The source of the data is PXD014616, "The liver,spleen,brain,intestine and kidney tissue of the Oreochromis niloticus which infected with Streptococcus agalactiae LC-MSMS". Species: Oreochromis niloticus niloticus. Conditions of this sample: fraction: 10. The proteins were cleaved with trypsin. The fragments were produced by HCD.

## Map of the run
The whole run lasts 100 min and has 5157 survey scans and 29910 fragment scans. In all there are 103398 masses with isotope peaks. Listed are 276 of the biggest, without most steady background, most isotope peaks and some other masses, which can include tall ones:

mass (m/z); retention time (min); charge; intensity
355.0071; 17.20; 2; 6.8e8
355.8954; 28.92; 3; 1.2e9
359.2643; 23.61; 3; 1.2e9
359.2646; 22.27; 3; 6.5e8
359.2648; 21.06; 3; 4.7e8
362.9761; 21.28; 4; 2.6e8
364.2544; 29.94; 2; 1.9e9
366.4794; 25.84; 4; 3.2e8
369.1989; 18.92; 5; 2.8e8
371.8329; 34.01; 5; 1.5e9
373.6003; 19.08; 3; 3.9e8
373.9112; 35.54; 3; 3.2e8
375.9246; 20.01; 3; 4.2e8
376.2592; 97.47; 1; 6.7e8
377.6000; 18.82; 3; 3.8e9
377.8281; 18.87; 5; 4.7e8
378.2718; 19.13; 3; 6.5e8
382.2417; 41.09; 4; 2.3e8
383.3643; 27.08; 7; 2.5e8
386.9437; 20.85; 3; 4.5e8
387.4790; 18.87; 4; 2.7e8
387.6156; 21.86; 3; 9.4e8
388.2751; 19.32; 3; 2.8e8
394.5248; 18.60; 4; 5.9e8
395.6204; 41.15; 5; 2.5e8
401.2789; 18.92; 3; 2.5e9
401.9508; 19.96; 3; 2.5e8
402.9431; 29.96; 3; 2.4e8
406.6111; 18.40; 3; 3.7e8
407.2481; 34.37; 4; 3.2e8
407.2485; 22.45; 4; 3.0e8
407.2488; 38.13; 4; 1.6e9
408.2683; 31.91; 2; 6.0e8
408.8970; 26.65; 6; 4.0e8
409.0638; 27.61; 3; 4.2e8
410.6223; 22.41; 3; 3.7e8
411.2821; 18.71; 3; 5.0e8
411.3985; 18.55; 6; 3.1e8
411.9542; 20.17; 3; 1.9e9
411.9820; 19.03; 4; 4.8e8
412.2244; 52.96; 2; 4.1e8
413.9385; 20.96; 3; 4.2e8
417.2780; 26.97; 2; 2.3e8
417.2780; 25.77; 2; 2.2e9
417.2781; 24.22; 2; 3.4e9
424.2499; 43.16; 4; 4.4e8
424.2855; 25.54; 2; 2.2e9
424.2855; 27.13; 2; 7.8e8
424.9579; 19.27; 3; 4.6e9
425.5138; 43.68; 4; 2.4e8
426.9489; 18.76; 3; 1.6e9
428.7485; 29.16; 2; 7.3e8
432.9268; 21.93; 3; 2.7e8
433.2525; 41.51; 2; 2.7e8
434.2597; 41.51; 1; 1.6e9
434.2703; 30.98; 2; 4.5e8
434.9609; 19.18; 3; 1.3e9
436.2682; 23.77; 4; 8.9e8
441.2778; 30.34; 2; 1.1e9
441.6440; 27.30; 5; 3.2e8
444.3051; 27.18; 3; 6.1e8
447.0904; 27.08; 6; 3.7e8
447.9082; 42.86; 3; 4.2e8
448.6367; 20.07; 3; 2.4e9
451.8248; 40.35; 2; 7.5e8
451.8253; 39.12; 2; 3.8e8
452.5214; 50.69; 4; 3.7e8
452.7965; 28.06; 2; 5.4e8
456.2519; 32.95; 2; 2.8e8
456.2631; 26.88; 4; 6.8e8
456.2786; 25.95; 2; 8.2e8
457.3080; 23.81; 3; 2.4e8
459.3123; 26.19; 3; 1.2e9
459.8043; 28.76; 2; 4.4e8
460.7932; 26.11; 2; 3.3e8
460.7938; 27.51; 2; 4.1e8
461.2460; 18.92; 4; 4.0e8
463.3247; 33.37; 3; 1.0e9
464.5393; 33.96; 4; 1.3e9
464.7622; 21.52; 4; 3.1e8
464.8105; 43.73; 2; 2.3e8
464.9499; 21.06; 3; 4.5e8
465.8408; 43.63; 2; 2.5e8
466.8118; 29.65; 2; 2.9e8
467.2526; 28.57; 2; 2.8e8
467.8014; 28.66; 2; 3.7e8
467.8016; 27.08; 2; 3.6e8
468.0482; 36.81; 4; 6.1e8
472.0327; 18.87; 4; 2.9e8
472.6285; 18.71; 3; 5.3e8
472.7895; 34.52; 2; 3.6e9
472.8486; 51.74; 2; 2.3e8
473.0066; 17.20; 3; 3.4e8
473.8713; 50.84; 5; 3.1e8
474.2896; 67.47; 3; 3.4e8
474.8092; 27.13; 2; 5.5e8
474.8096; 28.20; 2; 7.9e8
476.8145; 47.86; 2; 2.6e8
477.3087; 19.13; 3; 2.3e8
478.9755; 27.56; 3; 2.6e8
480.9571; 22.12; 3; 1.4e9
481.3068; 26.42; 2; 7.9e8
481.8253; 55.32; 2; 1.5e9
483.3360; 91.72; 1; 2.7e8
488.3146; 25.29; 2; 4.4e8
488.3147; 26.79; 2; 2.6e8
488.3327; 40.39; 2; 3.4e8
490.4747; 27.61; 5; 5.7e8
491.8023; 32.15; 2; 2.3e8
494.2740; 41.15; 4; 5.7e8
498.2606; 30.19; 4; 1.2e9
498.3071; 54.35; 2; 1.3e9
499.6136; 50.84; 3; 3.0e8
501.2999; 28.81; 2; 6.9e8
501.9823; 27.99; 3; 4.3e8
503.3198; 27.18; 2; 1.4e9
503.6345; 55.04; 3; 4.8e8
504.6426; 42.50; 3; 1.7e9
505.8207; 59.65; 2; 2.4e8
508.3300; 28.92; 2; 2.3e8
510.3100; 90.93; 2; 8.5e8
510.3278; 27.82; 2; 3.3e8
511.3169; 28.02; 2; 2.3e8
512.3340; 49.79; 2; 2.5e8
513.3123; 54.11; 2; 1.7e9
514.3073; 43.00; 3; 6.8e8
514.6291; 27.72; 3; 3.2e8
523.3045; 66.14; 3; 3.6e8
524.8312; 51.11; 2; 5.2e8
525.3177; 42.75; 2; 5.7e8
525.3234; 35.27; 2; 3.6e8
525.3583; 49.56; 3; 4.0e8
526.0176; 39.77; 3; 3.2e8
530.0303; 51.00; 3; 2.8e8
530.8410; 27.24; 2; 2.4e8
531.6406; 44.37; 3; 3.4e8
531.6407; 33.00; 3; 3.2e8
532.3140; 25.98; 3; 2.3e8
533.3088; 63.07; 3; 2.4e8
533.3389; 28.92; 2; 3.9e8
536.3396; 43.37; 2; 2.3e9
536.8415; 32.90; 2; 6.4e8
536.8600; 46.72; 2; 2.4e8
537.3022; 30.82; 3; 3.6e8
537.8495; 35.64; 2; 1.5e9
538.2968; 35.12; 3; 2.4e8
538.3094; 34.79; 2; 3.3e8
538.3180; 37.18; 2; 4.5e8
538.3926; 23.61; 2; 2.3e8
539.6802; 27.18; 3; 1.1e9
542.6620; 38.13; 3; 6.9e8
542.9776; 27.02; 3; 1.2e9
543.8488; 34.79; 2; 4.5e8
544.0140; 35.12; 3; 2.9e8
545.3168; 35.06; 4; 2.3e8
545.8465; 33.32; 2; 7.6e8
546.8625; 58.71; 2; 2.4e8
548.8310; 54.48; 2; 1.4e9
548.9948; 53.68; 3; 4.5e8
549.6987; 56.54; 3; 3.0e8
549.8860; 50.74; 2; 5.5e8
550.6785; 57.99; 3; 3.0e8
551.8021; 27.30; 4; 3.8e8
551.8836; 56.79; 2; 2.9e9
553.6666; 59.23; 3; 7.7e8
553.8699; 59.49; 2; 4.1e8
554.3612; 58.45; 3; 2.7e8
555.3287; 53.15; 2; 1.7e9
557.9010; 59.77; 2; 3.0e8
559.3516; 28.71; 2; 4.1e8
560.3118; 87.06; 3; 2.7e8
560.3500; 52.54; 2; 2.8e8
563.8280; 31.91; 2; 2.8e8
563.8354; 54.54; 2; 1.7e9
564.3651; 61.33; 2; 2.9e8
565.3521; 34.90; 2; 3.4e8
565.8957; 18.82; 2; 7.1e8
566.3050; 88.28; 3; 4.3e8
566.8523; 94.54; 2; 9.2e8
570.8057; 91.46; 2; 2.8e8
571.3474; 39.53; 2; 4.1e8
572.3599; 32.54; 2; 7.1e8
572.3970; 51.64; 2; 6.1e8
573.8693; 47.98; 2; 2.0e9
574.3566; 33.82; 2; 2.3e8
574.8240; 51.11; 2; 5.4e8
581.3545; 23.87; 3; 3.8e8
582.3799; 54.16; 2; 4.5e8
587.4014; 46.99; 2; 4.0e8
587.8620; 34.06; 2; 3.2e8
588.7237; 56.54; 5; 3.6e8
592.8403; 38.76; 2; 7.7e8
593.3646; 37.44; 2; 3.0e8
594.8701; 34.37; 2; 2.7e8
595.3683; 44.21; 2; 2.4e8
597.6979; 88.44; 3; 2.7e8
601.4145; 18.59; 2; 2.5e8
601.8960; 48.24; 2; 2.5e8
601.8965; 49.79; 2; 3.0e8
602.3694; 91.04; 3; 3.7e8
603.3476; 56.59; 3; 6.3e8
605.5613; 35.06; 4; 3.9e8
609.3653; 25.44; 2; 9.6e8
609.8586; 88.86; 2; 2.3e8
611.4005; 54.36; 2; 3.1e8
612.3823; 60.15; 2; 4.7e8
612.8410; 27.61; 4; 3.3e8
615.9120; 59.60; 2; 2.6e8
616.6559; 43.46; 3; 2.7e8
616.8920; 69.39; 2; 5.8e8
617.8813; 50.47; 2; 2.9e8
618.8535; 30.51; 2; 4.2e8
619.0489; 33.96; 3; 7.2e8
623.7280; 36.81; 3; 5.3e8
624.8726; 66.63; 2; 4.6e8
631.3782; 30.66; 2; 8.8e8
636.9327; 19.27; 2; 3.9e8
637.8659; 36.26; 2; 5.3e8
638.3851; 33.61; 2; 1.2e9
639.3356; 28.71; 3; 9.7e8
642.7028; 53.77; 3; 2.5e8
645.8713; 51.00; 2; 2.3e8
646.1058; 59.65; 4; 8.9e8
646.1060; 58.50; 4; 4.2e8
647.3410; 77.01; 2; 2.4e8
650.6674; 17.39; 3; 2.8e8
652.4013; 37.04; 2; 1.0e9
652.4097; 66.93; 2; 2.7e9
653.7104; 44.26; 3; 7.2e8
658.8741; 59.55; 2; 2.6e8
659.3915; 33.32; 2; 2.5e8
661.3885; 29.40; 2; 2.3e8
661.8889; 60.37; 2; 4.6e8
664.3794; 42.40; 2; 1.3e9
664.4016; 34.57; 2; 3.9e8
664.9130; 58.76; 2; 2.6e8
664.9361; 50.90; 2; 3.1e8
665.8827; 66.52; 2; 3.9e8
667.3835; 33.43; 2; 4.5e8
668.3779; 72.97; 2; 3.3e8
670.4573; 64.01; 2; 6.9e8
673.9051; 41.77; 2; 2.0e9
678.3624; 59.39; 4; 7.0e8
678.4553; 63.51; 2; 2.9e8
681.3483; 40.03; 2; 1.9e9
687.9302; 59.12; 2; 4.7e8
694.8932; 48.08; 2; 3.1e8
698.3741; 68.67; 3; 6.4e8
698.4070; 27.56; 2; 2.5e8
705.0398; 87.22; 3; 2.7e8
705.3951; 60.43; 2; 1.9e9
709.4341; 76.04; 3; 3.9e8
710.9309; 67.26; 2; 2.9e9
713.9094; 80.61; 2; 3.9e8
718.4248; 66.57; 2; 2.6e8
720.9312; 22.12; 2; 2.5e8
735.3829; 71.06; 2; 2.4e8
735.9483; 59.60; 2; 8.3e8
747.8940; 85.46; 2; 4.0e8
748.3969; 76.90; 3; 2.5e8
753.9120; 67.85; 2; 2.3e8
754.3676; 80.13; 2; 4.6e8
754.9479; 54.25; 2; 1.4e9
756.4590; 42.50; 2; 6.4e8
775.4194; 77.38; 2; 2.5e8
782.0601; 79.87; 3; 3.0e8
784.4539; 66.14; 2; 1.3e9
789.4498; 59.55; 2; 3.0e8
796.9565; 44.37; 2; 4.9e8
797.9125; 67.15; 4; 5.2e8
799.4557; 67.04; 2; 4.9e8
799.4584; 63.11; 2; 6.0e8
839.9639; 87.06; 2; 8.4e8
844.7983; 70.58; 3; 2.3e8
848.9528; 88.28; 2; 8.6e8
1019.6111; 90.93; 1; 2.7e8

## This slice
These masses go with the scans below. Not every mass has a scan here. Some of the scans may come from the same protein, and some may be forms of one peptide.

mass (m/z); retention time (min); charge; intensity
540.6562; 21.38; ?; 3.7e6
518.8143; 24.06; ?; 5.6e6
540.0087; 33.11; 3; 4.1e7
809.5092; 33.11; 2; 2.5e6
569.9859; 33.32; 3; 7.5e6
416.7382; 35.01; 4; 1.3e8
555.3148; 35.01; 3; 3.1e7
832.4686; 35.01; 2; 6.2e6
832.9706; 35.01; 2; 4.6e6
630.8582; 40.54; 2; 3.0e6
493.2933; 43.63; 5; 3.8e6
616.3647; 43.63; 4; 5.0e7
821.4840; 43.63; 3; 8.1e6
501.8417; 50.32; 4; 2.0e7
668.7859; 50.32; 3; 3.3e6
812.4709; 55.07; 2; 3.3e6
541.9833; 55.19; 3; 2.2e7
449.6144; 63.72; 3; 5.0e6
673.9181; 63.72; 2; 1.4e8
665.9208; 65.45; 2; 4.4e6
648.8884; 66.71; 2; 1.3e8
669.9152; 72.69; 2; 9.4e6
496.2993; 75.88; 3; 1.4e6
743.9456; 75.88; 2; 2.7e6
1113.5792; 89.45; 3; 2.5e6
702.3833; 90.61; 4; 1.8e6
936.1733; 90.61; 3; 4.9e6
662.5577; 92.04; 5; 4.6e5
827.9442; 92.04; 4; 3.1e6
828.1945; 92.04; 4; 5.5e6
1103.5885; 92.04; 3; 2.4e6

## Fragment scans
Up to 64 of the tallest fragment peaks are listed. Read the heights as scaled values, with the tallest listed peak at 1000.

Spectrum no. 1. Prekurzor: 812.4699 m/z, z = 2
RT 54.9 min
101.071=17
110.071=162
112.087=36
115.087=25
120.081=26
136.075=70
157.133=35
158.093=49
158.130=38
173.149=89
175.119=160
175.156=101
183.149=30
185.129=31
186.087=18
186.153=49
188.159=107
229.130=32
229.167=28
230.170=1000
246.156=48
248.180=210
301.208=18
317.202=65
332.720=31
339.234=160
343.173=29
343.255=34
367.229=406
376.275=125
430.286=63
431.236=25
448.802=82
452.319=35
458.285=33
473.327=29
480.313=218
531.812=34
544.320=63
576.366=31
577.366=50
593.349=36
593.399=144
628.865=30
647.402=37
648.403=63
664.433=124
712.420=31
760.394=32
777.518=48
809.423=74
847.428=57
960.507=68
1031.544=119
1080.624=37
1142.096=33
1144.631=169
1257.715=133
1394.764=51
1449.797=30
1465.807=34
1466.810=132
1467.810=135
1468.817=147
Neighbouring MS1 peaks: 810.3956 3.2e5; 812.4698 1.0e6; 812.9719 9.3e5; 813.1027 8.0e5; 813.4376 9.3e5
Assignments:
175.119 y1
246.156 y2
431.236 y4
544.320 y5
760.394 y7
847.428 y8
960.507 y9
1031.544 y10
1144.631 y11
1257.715 y12
367.229 b1
480.313 b2
593.399 b3
664.433 b4
777.518 b5
1080.624 b8
158.093 y1-NH3
229.130 y2-NH3
343.173 y3-NH3
531.812 b8-H2O²⁺
339.234 a1
452.319 a2
157.133 internal LA-CO
185.129 internal LA
186.087 internal AN
110.071 imm. H
112.087 imm. R-NH3
230.170 whole tag
Possible peptides:
1. [TMT6plex]-HLLALSSELANAR [high, 99%]

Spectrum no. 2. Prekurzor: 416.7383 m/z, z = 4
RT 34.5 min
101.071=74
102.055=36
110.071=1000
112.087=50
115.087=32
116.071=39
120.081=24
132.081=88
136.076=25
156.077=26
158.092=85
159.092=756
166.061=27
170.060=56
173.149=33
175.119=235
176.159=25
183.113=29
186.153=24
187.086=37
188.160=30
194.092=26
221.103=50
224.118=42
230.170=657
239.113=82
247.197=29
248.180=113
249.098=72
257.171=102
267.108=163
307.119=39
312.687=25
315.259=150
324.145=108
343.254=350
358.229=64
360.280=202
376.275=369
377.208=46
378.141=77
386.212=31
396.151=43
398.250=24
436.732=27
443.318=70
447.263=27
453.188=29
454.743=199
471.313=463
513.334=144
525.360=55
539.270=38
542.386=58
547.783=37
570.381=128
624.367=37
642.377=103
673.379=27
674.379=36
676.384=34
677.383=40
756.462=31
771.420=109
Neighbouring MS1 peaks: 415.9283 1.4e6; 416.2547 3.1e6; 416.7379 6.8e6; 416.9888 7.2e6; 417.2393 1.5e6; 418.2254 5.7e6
Assignments:
376.275 y1
513.334 y2
257.171 y2²⁺
642.377 y3
771.420 y4
386.212 y4²⁺
454.743 y5²⁺
547.783 y6²⁺
343.254 b1
471.313 b2
570.381 b3
756.462 b4
447.263 b5²⁺
624.367 y3-H2O
312.687 y3-H2O²⁺
377.208 y4-H2O²⁺
539.270 y6-NH3²⁺
315.259 a1
443.318 a2
542.386 a3
239.113 internal HE-CO
249.098 internal HE-H2O
267.108 internal HE
324.145 internal WH
378.141 internal HEE-H2O
396.151 internal HEE
453.188 internal WHE
101.071 imm. Q
102.055 imm. E
110.071 imm. H
159.092 imm. W
230.170 whole tag
Possible peptides:
1. [TMT6plex]-IQVWHEEHK[TMT6plex] [high, 99%]

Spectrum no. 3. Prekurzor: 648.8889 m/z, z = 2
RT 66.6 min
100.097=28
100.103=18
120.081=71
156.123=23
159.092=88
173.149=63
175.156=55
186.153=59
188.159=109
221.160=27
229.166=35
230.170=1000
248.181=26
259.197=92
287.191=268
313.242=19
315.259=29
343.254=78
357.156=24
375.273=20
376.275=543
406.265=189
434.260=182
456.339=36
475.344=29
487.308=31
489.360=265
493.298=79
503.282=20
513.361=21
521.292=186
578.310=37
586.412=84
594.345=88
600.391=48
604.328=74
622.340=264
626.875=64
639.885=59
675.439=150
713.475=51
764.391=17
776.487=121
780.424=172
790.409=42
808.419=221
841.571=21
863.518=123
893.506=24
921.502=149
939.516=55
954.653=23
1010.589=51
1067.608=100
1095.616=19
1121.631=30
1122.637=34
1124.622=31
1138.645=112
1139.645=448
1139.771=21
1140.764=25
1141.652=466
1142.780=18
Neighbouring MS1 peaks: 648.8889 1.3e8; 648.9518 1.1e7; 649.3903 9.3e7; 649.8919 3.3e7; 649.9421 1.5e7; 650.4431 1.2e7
Assignments:
376.275 y1
489.360 y2
675.439 y3
776.487 y4
863.518 y5
1010.589 y6
287.191 b1
434.260 b2
521.292 b3
622.340 b4
808.419 b5
921.502 b6
503.282 b3-H2O
604.328 b4-H2O
790.409 b5-H2O
259.197 a1
406.265 a2
493.298 a3
594.345 a4
780.424 a5
893.506 a6
639.885 p-H2O²⁺
120.081 imm. F
159.092 imm. W
230.170 whole tag
Possible peptides:
1. [TMT6plex]-GFSTWLK[TMT6plex] [high, 99%]

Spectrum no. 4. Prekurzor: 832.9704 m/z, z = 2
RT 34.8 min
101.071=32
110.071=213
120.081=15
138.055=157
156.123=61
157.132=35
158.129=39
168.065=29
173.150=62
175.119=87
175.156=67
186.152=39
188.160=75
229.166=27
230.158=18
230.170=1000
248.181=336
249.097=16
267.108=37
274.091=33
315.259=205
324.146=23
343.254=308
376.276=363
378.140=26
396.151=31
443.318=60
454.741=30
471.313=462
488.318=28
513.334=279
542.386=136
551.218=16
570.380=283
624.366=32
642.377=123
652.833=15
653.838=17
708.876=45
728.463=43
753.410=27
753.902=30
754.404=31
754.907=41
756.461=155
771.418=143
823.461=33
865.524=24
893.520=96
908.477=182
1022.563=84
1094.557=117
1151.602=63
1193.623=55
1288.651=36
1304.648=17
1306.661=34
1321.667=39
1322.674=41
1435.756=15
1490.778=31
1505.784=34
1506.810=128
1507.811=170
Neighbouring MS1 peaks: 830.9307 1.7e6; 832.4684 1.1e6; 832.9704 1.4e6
Assignments:
376.276 y1
513.334 y2
642.377 y3
771.418 y4
908.477 y5
454.741 y5²⁺
1094.557 y6
1193.623 y7
343.254 b1
471.313 b2
570.380 b3
756.461 b4
893.520 b5
1022.563 b6
1151.602 b7
1288.651 b8
624.366 y3-H2O
753.410 y4-H2O
1304.648 y8-NH3
652.833 y8-NH3²⁺
315.259 a1
443.318 a2
542.386 a3
728.463 a4
865.524 a5
823.461 p-H2O²⁺
249.097 internal HE-H2O
267.108 internal HE
324.146 internal WH
378.140 internal HEE-H2O
396.151 internal HEE
101.071 imm. Q
110.071 imm. H
230.170 whole tag
Possible peptides:
1. [TMT6plex]-IQVWHEEHK[TMT6plex] with an M+1 precursor [high, 99%]

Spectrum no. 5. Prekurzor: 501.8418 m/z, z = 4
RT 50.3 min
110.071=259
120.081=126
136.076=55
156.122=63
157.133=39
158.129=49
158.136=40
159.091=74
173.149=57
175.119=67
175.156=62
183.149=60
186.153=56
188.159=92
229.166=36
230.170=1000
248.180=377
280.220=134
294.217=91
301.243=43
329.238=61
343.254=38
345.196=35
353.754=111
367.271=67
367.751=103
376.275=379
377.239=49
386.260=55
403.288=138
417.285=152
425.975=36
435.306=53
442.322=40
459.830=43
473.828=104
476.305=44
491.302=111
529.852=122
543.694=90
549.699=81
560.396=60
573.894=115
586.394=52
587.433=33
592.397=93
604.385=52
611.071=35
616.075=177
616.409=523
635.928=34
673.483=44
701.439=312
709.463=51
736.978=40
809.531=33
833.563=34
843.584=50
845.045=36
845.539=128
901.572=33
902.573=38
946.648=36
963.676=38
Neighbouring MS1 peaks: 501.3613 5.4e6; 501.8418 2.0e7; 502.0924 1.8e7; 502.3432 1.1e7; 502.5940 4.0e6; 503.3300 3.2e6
Assignments:
376.275 y1
491.302 y2
604.385 y3
701.439 y4
529.852 y5²⁺
586.394 y6²⁺
635.928 y7²⁺
709.463 y8²⁺
587.433 b1
294.217 b1²⁺
367.751 b2²⁺
833.563 b3
417.285 b3²⁺
946.648 b4
473.828 b4²⁺
435.306 b5³⁺
543.694 b8³⁺
120.081 imm. F
230.170 whole tag
Possible peptides:
1. [TMT6plex]-K[TMT6plex]FVIK[TMT6plex]PIDK[TMT6plex] [high, 99%]

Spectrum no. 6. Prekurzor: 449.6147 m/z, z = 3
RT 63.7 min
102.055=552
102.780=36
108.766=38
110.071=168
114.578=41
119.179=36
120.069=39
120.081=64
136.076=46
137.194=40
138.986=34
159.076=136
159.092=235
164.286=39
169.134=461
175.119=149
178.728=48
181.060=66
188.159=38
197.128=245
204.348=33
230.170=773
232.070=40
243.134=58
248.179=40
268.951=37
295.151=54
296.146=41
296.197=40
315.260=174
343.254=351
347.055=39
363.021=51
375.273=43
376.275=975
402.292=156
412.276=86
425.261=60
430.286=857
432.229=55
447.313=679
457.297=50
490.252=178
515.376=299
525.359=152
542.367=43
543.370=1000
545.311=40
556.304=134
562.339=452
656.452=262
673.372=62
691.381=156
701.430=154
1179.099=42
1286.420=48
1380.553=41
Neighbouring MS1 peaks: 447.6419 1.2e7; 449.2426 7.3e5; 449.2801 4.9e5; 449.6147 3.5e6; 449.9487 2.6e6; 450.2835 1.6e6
Assignments:
376.275 y1
447.313 y2
562.339 y3
691.381 y4
343.254 b1
430.286 b2
543.370 b3
656.452 b4
545.311 y3-NH3
673.372 y4-H2O
412.276 b2-H2O
525.359 b3-H2O
315.260 a1
402.292 a2
515.376 a3
243.134 internal LE
102.055 imm. E
230.170 whole tag
Possible peptides:
1. [TMT6plex]-ISLLEDAK[TMT6plex] [high, 99%]

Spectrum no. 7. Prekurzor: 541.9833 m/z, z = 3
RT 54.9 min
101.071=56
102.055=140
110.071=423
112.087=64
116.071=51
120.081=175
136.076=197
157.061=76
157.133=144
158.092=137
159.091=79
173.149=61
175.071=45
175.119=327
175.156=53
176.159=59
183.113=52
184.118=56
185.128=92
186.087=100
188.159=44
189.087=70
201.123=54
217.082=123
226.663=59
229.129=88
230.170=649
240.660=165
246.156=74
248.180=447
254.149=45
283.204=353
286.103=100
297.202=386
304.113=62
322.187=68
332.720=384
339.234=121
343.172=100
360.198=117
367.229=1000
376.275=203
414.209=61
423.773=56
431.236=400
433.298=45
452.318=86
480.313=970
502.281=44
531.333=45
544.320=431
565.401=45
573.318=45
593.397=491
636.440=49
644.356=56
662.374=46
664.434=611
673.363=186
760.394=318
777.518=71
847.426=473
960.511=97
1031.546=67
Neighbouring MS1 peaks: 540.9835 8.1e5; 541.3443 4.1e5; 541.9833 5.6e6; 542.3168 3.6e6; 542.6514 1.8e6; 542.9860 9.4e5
Same neutral mass as scan 1, at another charge and at about the same time. The peaks in common include that scan's y1, y2, y4, y5, y7, y8, y9 and y10.
Assignments:
175.119 y1
246.156 y2
360.198 y3
431.236 y4
544.320 y5
673.363 y6
760.394 y7
847.426 y8
960.511 y9
1031.546 y10
367.229 b1
184.118 b1²⁺
480.313 b2
240.660 b2²⁺
593.397 b3
297.202 b3²⁺
664.434 b4
332.720 b4²⁺
777.518 b5
158.092 y1-NH3
229.129 y2-NH3
343.172 y3-NH3
414.209 y4-NH3
423.773 b6-H2O²⁺
339.234 a1
452.318 a2
565.401 a3
636.440 a4
157.061 internal SS-H2O
157.133 internal LA-CO
175.071 internal SS
183.113 internal LS-H2O
185.128 internal LA
186.087 internal AN
189.087 internal SE-CO
201.123 internal LS
217.082 internal SE
286.103 internal SSE-H2O
304.113 internal SSE
102.055 imm. E
110.071 imm. H
112.087 imm. R-NH3
230.170 whole tag
Possible peptides:
1. [TMT6plex]-HLLALSSELANAR [high, 99%]

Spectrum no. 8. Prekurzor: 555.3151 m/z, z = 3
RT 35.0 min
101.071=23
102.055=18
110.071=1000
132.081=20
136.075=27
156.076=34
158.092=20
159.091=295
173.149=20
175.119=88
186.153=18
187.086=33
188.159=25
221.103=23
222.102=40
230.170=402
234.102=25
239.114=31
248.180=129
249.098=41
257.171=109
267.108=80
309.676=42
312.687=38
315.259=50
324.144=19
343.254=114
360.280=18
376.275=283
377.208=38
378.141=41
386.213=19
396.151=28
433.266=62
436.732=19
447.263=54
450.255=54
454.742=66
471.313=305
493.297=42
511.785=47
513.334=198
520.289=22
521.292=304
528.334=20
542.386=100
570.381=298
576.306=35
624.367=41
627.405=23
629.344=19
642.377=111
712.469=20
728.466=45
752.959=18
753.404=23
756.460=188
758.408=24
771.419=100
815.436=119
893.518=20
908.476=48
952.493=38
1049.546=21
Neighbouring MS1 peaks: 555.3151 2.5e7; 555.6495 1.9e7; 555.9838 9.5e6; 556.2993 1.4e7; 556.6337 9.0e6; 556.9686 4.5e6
The same neutral mass as scan 2, at another charge and at about the same time. Shared peaks include scan 2's b5²⁺, y1, y2, y2²⁺, y3, y4, y4²⁺ and y5²⁺.
Assignments:
376.275 y1
513.334 y2
257.171 y2²⁺
642.377 y3
771.419 y4
386.213 y4²⁺
908.476 y5
454.742 y5²⁺
343.254 b1
471.313 b2
570.381 b3
756.460 b4
893.518 b5
447.263 b5²⁺
511.785 b6²⁺
576.306 b7²⁺
624.367 y3-H2O
312.687 y3-H2O²⁺
753.404 y4-H2O
377.208 y4-H2O²⁺
315.259 a1
542.386 a3
728.466 a4
239.114 internal HE-CO
249.098 internal HE-H2O
267.108 internal HE
324.144 internal WH
378.141 internal HEE-H2O
396.151 internal HEE
101.071 imm. Q
102.055 imm. E
110.071 imm. H
159.091 imm. W
230.170 whole tag
Possible peptides:
1. [TMT6plex]-IQVWHEEHK[TMT6plex] [high, 99%]

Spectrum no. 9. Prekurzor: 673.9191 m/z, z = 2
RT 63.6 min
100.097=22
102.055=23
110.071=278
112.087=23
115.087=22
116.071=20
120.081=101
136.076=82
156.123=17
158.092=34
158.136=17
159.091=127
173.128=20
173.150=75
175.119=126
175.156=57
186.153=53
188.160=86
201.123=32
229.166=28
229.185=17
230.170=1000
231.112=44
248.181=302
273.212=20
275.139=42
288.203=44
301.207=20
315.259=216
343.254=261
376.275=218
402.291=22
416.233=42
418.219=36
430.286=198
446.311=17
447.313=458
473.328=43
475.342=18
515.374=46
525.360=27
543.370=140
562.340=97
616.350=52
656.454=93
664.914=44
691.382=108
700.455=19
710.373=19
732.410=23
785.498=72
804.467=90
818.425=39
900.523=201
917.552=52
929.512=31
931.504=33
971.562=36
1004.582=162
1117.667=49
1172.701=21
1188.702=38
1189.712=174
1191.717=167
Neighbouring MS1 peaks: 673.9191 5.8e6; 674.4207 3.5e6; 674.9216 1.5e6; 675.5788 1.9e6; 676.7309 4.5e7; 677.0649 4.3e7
Same neutral mass as scan 6, in a different charge state and at about the same time. The peaks in common include scan 6's b1, b2, b3, b4, y1, y2, y3 and y4.
Assignments:
376.275 y1
447.313 y2
562.340 y3
691.382 y4
804.467 y5
917.552 y6
1004.582 y7
343.254 b1
430.286 b2
543.370 b3
656.454 b4
785.498 b5
900.523 b6
971.562 b7
525.360 b3-H2O
315.259 a1
402.291 a2
515.374 a3
664.914 p-H2O²⁺
173.128 internal SL-CO
201.123 internal SL
102.055 imm. E
230.170 whole tag
Possible peptides:
1. [TMT6plex]-ISLLEDAK[TMT6plex] [high, 99%]

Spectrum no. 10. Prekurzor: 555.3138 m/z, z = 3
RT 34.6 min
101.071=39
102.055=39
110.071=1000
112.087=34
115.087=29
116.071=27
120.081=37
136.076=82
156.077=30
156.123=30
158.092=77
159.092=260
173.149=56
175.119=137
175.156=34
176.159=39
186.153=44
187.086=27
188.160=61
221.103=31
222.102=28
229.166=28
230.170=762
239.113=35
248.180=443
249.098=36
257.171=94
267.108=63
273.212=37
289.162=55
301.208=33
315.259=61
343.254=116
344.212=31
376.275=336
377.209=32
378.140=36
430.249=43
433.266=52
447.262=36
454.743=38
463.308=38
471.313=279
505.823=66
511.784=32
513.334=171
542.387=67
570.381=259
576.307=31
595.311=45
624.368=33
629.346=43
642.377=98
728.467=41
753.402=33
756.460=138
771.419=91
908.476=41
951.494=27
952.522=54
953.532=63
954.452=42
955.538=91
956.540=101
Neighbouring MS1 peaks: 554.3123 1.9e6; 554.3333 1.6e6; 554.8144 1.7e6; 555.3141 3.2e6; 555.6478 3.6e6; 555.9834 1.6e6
Same precursor as scan 8 and at about the same time. The peaks in common include scan 8's b7²⁺, y1, y2, y2²⁺, y3, y4, y5 and y5²⁺.
Assignments:
376.275 y1
513.334 y2
257.171 y2²⁺
642.377 y3
771.419 y4
908.476 y5
454.743 y5²⁺
343.254 b1
471.313 b2
570.381 b3
756.460 b4
447.262 b5²⁺
511.784 b6²⁺
576.307 b7²⁺
624.368 y3-H2O
753.402 y4-H2O
377.209 y4-H2O²⁺
315.259 a1
542.387 a3
728.467 a4
239.113 internal HE-CO
249.098 internal HE-H2O
267.108 internal HE
101.071 imm. Q
102.055 imm. E
110.071 imm. H
159.092 imm. W
230.170 whole tag
Possible peptides:
1. [TMT6plex]-IQVWHEEHK[TMT6plex] [high, 99%]

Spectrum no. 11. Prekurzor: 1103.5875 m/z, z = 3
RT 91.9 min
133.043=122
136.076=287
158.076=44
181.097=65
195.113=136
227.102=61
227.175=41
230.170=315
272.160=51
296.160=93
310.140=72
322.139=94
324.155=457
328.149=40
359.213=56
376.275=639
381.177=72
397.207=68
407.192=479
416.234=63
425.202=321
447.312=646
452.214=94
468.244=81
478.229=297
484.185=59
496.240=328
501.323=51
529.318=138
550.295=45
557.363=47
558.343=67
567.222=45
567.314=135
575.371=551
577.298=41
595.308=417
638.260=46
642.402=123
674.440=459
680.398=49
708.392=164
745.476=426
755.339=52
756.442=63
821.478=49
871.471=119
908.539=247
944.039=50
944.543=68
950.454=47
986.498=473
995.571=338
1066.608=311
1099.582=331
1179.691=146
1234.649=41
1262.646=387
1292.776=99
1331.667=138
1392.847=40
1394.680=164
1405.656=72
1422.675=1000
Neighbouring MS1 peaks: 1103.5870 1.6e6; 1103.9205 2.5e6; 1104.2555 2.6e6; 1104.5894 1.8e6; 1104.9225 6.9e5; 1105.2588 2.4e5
Assignments:
376.275 y1
447.312 y2
575.371 y3
674.440 y4
745.476 y5
908.539 y6
995.571 y7
1066.608 y8
1179.691 y9
1292.776 y10
944.039 y16²⁺
359.213 b1
416.234 b2
529.318 b3
642.402 b4
756.442 b5
871.471 b6
986.498 b7
1099.582 b8
1262.646 b9
1422.675 b10
557.363 y3-H2O
558.343 y3-NH3
1405.656 b10-NH3
501.323 a3
1234.649 a9
1394.680 a10
195.113 internal PP
227.102 internal PE
227.175 internal IL
272.160 internal TAV
310.140 internal PET-H2O
322.139 internal ASY
324.155 internal PPE
328.149 internal PET
425.202 internal PPET
484.185 internal C[Carbamidomethyl]PPE
496.240 internal PPETA
595.308 internal PPETAV
133.043 imm. C(cam)
136.076 imm. Y
230.170 whole tag
944.543 y16²⁺ isotope
Possible peptides:
1. [TMT6plex]-EGILNDDIYC[Carbamidomethyl]PPETAVLLASYAVQAK[TMT6plex] [high, 99%]

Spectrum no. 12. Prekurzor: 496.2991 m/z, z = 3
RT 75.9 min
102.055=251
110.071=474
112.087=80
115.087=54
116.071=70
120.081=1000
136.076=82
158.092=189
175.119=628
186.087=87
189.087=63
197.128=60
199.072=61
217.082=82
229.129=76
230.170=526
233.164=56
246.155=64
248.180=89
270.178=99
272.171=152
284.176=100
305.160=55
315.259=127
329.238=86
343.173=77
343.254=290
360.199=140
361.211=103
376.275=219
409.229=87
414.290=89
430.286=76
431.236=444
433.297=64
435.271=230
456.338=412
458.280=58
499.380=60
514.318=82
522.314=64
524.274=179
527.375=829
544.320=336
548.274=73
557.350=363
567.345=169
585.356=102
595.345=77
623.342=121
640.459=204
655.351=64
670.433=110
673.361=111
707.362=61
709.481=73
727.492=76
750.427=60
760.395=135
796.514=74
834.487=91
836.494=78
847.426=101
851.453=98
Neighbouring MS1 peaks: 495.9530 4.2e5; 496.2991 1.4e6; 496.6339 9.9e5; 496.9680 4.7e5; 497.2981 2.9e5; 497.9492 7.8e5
Relative to scan 1, the neutral mass is about 137.05 Da lighter. Recurring here: that scan's y1, y2, y4, y5, y7 and y8. Shifted by that mass: scan 1's b2 to 343.254 (b1 here), b3 to 456.338 (b2 here), b4 to 527.375 (b3 here), b5 to 640.459 (b4 here).
Assignments:
175.119 y1
246.155 y2
360.199 y3
431.236 y4
544.320 y5
673.361 y6
760.395 y7
847.426 y8
343.254 b1
456.338 b2
527.375 b3
640.459 b4
727.492 b5
158.092 y1-NH3
229.129 y2-NH3
343.173 y3-NH3
655.351 y6-H2O
709.481 b5-H2O
796.514 b6-H2O
315.259 a1
499.380 a3
186.087 internal AN
189.087 internal SE-CO
199.072 internal SE-H2O
217.082 internal SE
102.055 imm. E
112.087 imm. R-NH3
230.170 whole tag
Possible peptides:
1. [TMT6plex]-LLALSSELANAR [high, 99%]

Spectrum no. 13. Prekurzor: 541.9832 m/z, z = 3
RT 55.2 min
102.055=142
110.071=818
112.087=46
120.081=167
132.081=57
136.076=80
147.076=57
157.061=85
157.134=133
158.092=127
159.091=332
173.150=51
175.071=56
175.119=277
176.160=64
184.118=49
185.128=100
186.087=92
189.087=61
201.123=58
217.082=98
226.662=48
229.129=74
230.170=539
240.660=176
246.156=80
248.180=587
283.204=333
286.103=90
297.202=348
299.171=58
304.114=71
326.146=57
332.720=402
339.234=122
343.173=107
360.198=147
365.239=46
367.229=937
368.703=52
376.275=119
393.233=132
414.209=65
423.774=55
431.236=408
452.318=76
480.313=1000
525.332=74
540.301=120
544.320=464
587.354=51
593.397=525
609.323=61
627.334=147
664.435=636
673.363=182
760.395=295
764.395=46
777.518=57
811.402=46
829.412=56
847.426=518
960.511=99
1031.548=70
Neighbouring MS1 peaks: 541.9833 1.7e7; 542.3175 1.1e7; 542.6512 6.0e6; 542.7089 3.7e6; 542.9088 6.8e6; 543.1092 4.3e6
The same precursor as scan 7 and at about the same time. The peaks in common include that scan's y3, y4, y5, y6, y7, y8, y9 and y10.
Assignments:
175.119 y1
246.156 y2
360.198 y3
431.236 y4
544.320 y5
673.363 y6
760.395 y7
847.426 y8
960.511 y9
1031.548 y10
367.229 b1
184.118 b1²⁺
480.313 b2
240.660 b2²⁺
593.397 b3
297.202 b3²⁺
664.435 b4
332.720 b4²⁺
777.518 b5
158.092 y1-NH3
229.129 y2-NH3
343.173 y3-NH3
414.209 y4-NH3
829.412 y8-H2O
423.774 b6-H2O²⁺
339.234 a1
452.318 a2
147.076 internal SS-CO
157.061 internal SS-H2O
157.134 internal LA-CO
175.071 internal SS
185.128 internal LA
186.087 internal AN
189.087 internal SE-CO
201.123 internal LS
217.082 internal SE
286.103 internal SSE-H2O
299.171 internal LAN
304.114 internal SSE
102.055 imm. E
110.071 imm. H
112.087 imm. R-NH3
230.170 whole tag
Possible peptides:
1. [TMT6plex]-HLLALSSELANAR [high, 99%]

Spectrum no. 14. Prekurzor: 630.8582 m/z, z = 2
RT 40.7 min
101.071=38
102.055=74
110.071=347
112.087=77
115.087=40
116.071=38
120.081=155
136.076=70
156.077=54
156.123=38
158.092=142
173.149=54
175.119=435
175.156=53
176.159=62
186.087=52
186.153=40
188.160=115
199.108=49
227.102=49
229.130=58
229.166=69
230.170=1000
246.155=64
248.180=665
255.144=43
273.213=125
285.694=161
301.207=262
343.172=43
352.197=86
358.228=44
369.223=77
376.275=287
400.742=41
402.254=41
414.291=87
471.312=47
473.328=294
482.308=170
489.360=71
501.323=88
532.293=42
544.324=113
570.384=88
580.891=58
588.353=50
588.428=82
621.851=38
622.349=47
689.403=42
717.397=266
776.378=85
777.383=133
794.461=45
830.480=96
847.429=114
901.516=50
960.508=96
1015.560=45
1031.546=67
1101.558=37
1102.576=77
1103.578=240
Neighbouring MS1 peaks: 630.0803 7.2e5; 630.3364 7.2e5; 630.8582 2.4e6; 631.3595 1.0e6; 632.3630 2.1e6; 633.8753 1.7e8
Against scan 12, this peptide measures about 226.17 Da lighter. The peaks in common include that scan's y1, y2, y5 and y8. Shifted by that mass: that scan's b3 to 301.207 (b1 here), b4 to 414.291 (b2 here), b5 to 501.323 (b3 here).
Assignments:
175.119 y1
246.155 y2
544.324 y5
847.429 y8
960.508 y9
301.207 b1
414.291 b2
501.323 b3
588.353 b4
717.397 b5
830.480 b6
901.516 b7
1015.560 b8
158.092 y1-NH3
229.130 y2-NH3
343.172 y3-NH3
273.213 a1
473.328 a3
689.403 a5
621.851 p-H2O²⁺
622.349 p-NH3²⁺
102.055 imm. E
112.087 imm. R-NH3
230.170 whole tag
Possible peptides:
1. [TMT6plex]-ALSSELANAR [high, 99%]

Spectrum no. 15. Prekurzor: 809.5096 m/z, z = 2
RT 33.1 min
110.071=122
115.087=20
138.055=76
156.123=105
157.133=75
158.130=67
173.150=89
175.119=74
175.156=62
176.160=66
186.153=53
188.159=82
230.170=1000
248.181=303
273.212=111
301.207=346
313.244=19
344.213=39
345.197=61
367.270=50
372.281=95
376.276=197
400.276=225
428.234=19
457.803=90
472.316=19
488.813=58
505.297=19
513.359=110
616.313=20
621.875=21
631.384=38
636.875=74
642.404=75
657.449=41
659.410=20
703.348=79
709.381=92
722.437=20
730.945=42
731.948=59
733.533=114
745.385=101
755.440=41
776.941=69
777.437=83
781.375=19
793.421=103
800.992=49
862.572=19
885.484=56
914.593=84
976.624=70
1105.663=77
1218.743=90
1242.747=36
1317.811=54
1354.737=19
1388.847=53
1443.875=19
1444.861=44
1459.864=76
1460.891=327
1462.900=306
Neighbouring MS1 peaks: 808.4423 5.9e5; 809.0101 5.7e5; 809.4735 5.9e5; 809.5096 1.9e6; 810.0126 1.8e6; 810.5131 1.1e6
Assignments:
376.276 y1
733.533 y2
862.572 y3
976.624 y4
488.813 y4²⁺
1105.663 y5
1218.743 y6
1317.811 y7
659.410 y7²⁺
301.207 b1
400.276 b2
513.359 b3
642.404 b4
885.484 b6
1242.747 b7
621.875 b7²⁺
273.212 a1
372.281 a2
800.992 p-NH3²⁺
230.170 whole tag
Possible peptides:
1. [TMT6plex]-AVLENEK[TMT6plex]K[TMT6plex] [high, 99%]

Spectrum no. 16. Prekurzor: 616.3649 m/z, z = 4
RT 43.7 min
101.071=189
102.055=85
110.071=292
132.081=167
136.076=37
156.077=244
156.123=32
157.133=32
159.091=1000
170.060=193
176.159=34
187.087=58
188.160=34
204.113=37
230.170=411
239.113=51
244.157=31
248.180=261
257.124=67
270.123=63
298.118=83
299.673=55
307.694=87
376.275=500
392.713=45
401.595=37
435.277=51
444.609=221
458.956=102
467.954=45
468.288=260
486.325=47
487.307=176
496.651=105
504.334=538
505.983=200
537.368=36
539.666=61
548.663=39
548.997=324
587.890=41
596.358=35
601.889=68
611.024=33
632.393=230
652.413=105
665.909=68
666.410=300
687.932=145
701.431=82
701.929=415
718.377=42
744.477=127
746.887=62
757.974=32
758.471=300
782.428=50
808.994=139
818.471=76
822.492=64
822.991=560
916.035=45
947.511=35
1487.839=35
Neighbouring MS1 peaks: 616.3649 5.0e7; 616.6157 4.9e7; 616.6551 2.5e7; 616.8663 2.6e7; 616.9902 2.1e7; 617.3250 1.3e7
Assignments:
376.275 y1
504.334 y2
632.393 y3
818.471 y4
947.511 y5
537.368 b3²⁺
601.889 b4²⁺
401.595 b4³⁺
666.410 b5²⁺
444.609 b5³⁺
701.929 b6²⁺
468.288 b6³⁺
758.471 b7²⁺
505.983 b7³⁺
822.991 b8²⁺
548.997 b8³⁺
916.035 b9²⁺
611.024 b9³⁺
486.325 y2-H2O
487.307 y2-NH3
244.157 y2-NH3²⁺
257.124 internal QQ
101.071 imm. Q
102.055 imm. E
159.091 imm. W
230.170 whole tag
Possible peptides:
1. [TMT6plex]-K[TMT6plex]K[TMT6plex]EEEALEWQQK[TMT6plex] [high, 99%]

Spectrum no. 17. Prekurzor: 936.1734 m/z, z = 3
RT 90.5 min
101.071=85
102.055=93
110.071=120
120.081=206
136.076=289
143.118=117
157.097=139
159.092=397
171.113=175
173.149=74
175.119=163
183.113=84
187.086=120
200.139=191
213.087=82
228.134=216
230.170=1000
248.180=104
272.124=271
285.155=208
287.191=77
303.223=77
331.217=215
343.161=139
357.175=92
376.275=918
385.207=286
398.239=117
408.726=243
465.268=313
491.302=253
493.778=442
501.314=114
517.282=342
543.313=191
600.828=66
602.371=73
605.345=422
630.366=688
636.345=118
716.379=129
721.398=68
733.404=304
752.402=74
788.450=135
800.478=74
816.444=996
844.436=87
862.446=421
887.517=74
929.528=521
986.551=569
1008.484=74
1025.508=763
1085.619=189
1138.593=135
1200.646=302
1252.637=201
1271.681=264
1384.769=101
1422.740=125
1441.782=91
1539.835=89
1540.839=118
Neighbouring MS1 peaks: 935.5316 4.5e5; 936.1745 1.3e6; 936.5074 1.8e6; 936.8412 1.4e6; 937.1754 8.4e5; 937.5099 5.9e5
Assignments:
376.275 y1
491.302 y2
605.345 y3
733.404 y4
862.446 y5
1025.508 y6
1138.593 y7
1252.637 y8
1422.740 y10
287.191 b1
517.282 b3
630.366 b4
816.444 b5
929.528 b6
986.551 b7
1085.619 b8
1200.646 b9
1271.681 b10
1384.769 b11
1441.782 b12
716.379 y4-NH3
844.436 y5-H2O
1008.484 y6-NH3
602.371 a4
788.450 a5
143.118 internal LG-CO
157.097 internal GV
171.113 internal LG
200.139 internal LN-CO
228.134 internal LN
272.124 internal GVD
285.155 internal GLN
343.161 internal GVDA
357.175 internal DALG
385.207 internal LGVD
398.239 internal LGLN
101.071 imm. Q
102.055 imm. E
136.076 imm. Y
159.092 imm. W
230.170 whole tag
Possible peptides:
1. [TMT6plex]-GTELWLGVDALGLNIYEQNDK[TMT6plex] [high, 99%]

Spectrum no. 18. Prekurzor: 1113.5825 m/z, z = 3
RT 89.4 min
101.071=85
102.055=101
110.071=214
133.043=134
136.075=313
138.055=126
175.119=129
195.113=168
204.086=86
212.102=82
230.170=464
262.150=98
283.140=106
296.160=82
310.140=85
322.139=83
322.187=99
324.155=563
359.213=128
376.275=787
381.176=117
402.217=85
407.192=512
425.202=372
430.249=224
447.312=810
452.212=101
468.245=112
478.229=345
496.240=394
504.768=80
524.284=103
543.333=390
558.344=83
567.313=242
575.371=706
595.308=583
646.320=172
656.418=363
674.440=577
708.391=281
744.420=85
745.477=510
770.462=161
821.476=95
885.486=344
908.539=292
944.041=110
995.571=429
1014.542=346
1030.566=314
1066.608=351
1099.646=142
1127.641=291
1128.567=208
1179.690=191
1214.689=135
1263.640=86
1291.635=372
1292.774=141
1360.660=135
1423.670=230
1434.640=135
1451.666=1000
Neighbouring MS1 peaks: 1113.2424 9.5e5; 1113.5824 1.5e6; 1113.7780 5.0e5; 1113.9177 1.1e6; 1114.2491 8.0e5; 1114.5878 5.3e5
Assignments:
376.275 y1
447.312 y2
575.371 y3
674.440 y4
745.477 y5
908.539 y6
995.571 y7
1066.608 y8
1179.690 y9
1292.774 y10
944.041 y16²⁺
359.213 b1
430.249 b2
543.333 b3
656.418 b4
770.462 b5
885.486 b6
1128.567 b8
1291.635 b9
1451.666 b10
558.344 y3-NH3
1434.640 b10-NH3
1263.640 a9
1423.670 a10
195.113 internal PP
322.139 internal ASY
324.155 internal PPE
425.202 internal PPET
496.240 internal PPETA
595.308 internal PPETAV
101.071 imm. Q
102.055 imm. E
133.043 imm. C(cam)
136.075 imm. Y
230.170 whole tag
Possible peptides:
1. [TMT6plex]-EAILNDENYC[Carbamidomethyl]PPETAVLLASYAVQAK[TMT6plex] with an M+1 precursor [high, 99%]

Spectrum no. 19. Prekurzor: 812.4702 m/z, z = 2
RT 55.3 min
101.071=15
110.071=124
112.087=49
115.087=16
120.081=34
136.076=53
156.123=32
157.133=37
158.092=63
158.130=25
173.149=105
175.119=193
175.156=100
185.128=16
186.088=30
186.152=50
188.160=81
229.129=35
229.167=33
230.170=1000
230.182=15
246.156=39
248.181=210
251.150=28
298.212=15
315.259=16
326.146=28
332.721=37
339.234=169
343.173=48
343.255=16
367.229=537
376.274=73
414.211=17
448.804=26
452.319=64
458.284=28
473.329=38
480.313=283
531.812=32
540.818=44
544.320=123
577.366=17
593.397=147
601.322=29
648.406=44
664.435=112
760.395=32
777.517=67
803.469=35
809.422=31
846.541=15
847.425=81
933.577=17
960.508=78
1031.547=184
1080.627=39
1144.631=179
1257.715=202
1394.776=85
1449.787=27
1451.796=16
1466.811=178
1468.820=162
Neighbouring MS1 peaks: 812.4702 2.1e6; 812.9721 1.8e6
Same precursor as scan 1 and at about the same time. The peaks in common include scan 1's y2, y5, y7, y8, y9, y10, y11 and y12.
Assignments:
175.119 y1
246.156 y2
544.320 y5
760.395 y7
847.425 y8
960.508 y9
1031.547 y10
1144.631 y11
1257.715 y12
367.229 b1
480.313 b2
593.397 b3
664.435 b4
777.517 b5
1080.627 b8
540.818 b8²⁺
158.092 y1-NH3
229.129 y2-NH3
343.173 y3-NH3
414.211 y4-NH3
846.541 b6-H2O
933.577 b7-H2O
531.812 b8-H2O²⁺
339.234 a1
452.319 a2
803.469 p-H2O²⁺
157.133 internal LA-CO
185.128 internal LA
186.088 internal AN
298.212 internal LLA
110.071 imm. H
112.087 imm. R-NH3
230.170 whole tag
Possible peptides:
1. [TMT6plex]-HLLALSSELANAR [high, 99%]

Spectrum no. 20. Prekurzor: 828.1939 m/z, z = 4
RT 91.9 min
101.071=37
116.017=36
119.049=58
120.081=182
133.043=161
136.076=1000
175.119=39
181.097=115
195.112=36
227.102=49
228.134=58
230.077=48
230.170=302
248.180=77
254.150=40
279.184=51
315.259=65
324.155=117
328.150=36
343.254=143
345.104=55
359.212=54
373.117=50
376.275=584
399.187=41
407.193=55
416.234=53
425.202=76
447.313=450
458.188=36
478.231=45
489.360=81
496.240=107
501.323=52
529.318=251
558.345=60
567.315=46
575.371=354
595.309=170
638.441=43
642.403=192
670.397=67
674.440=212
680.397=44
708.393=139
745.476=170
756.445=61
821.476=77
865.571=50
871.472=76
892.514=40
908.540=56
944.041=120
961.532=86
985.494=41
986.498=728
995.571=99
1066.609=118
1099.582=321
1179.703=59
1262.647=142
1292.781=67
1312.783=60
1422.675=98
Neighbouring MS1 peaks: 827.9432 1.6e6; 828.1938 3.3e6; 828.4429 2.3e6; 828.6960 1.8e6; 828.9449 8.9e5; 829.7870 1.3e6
Assignments:
376.275 y1
447.313 y2
575.371 y3
674.440 y4
745.476 y5
908.540 y6
995.571 y7
1066.609 y8
1179.703 y9
1292.781 y10
944.041 y16²⁺
359.212 b1
416.234 b2
529.318 b3
642.403 b4
756.445 b5
871.472 b6
986.498 b7
1099.582 b8
1262.647 b9
1422.675 b10
558.345 y3-NH3
501.323 a3
195.112 internal PP
227.102 internal PE
228.134 internal LN
230.077 internal ND
324.155 internal PPE
328.150 internal PET
345.104 internal NDD
399.187 internal PETA
425.202 internal PPET
458.188 internal LNDD
496.240 internal PPETA
595.309 internal PPETAV
101.071 imm. Q
133.043 imm. C(cam)
136.076 imm. Y
230.170 whole tag
Possible peptides:
1. [TMT6plex]-EGILNDDIYC[Carbamidomethyl]PPETAVLLASYAVQAK[TMT6plex] with an M+1 precursor [high, 99%]

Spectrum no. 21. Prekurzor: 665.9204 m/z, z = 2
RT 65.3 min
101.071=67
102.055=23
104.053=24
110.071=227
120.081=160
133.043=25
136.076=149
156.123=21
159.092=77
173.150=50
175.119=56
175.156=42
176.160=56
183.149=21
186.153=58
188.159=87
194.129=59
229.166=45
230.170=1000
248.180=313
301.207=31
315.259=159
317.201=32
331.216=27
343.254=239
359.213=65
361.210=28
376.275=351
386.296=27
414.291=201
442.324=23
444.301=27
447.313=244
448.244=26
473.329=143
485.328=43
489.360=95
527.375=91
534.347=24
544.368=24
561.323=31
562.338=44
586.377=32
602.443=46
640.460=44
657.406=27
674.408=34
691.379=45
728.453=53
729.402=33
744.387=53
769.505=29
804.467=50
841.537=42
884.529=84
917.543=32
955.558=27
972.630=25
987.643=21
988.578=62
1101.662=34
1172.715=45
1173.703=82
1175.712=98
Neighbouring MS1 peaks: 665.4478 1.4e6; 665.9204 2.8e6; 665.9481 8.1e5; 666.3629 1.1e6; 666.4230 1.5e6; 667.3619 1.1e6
Assignments:
376.275 y1
447.313 y2
562.338 y3
691.379 y4
804.467 y5
917.543 y6
988.578 y7
343.254 b1
414.291 b2
527.375 b3
640.460 b4
769.505 b5
884.529 b6
955.558 b7
315.259 a1
386.296 a2
657.406 p-NH3²⁺
102.055 imm. E
230.170 whole tag
Possible peptides:
1. [TMT6plex]-IALLEDAK[TMT6plex] [high, 99%]

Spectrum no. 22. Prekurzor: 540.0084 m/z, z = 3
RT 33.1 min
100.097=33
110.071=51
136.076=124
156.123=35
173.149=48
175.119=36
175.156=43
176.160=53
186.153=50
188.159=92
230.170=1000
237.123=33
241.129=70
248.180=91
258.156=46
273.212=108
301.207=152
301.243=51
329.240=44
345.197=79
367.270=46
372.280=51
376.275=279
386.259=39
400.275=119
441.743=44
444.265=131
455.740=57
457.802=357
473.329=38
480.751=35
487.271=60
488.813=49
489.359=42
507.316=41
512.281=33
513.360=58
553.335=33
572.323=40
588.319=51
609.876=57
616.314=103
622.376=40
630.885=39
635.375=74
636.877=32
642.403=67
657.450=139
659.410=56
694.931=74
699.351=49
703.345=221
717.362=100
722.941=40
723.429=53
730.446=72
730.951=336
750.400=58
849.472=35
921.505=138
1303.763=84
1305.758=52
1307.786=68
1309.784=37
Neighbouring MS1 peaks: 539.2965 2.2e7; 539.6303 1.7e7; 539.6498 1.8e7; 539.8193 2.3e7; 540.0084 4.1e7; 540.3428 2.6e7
The same neutral mass as scan 15, at another charge and at about the same time. The peaks in common include scan 15's b1, b2, b3, b4, y1, y4²⁺ and y7²⁺.
Assignments:
376.275 y1
367.270 y2²⁺
488.813 y4²⁺
553.335 y5²⁺
609.876 y6²⁺
659.410 y7²⁺
301.207 b1
400.275 b2
513.360 b3
642.403 b4
273.212 a1
372.280 a2
230.170 whole tag
Possible peptides:
1. [TMT6plex]-AVLENEK[TMT6plex]K[TMT6plex] [high, 99%]

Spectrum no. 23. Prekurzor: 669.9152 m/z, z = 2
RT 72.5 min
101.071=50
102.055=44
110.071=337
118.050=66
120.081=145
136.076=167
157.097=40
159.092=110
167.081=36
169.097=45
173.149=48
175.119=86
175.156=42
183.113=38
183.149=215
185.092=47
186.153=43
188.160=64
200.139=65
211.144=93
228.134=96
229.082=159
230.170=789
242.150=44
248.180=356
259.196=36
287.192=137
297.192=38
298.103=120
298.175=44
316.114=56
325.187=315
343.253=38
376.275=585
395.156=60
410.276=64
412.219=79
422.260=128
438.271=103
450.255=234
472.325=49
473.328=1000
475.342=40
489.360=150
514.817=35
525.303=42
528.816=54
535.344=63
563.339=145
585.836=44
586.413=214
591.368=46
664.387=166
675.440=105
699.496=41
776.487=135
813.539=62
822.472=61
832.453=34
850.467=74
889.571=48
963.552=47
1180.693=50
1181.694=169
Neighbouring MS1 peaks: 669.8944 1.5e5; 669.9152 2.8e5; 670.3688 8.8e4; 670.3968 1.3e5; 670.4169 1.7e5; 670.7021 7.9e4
Assignments:
376.275 y1
489.360 y2
675.440 y3
776.487 y4
889.571 y5
287.192 b1
450.255 b2
563.339 b3
664.387 b4
850.467 b5
963.552 b6
832.453 b5-H2O
259.196 a1
422.260 a2
535.344 a3
822.472 a5
136.076 imm. Y
159.092 imm. W
230.170 whole tag
Possible peptides:
1. [TMT6plex]-GYITWLK[TMT6plex] [high, 99%]

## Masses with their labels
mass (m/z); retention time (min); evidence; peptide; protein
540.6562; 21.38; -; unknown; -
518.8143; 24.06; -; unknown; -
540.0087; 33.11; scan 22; [TMT6plex]-AVLENEK[TMT6plex]K[TMT6plex]; MSN
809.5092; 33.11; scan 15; [TMT6plex]-AVLENEK[TMT6plex]K[TMT6plex]; MSN
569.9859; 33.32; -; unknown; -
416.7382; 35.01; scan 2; [TMT6plex]-IQVWHEEHK[TMT6plex]; MSN
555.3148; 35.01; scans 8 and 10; [TMT6plex]-IQVWHEEHK[TMT6plex]; MSN
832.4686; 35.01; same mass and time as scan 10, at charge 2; [TMT6plex]-IQVWHEEHK[TMT6plex]; MSN
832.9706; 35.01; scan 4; [TMT6plex]-IQVWHEEHK[TMT6plex] with an M+1 precursor; MSN
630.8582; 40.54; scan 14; [TMT6plex]-ALSSELANAR; MSN
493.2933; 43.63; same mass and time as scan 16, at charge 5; [TMT6plex]-K[TMT6plex]K[TMT6plex]EEEALEWQQK[TMT6plex]; MSN
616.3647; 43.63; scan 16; [TMT6plex]-K[TMT6plex]K[TMT6plex]EEEALEWQQK[TMT6plex]; MSN
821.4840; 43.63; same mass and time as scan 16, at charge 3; [TMT6plex]-K[TMT6plex]K[TMT6plex]EEEALEWQQK[TMT6plex]; MSN
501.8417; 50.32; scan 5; [TMT6plex]-K[TMT6plex]FVIK[TMT6plex]PIDK[TMT6plex]; MSN
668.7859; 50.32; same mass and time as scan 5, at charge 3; [TMT6plex]-K[TMT6plex]FVIK[TMT6plex]PIDK[TMT6plex]; MSN
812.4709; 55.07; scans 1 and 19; [TMT6plex]-HLLALSSELANAR; MSN
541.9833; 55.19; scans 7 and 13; [TMT6plex]-HLLALSSELANAR; MSN
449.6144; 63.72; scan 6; [TMT6plex]-ISLLEDAK[TMT6plex]; MSN
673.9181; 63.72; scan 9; [TMT6plex]-ISLLEDAK[TMT6plex]; MSN
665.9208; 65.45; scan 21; [TMT6plex]-IALLEDAK[TMT6plex]; a variant or close relative of MSN
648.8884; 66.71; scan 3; [TMT6plex]-GFSTWLK[TMT6plex]; MSN
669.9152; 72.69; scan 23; [TMT6plex]-GYITWLK[TMT6plex]; a variant or close relative of MSN
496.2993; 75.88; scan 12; [TMT6plex]-LLALSSELANAR; MSN
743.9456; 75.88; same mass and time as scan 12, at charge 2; [TMT6plex]-LLALSSELANAR; MSN
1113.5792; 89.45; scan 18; [TMT6plex]-EAILNDENYC[Carbamidomethyl]PPETAVLLASYAVQAK[TMT6plex] with an M+1 precursor; a variant or close relative of MSN
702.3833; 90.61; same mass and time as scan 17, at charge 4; [TMT6plex]-GTELWLGVDALGLNIYEQNDK[TMT6plex]; MSN
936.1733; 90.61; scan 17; [TMT6plex]-GTELWLGVDALGLNIYEQNDK[TMT6plex]; MSN
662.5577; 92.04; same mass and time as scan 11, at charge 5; [TMT6plex]-EGILNDDIYC[Carbamidomethyl]PPETAVLLASYAVQAK[TMT6plex]; MSN
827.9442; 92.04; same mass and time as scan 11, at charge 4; [TMT6plex]-EGILNDDIYC[Carbamidomethyl]PPETAVLLASYAVQAK[TMT6plex]; MSN
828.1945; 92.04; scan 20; [TMT6plex]-EGILNDDIYC[Carbamidomethyl]PPETAVLLASYAVQAK[TMT6plex] with an M+1 precursor; MSN
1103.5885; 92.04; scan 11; [TMT6plex]-EGILNDDIYC[Carbamidomethyl]PPETAVLLASYAVQAK[TMT6plex]; MSN

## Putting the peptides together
- Scans 1, 2, 3, 4, 5, 6, 7, 8, 9, 10, 11, 12, 13, 14, 15, 16, 17, 18, 19, 20, 21, 22 and 23: 14 peptides of Moesin a (MSN, A0A669F777) or of its close relatives.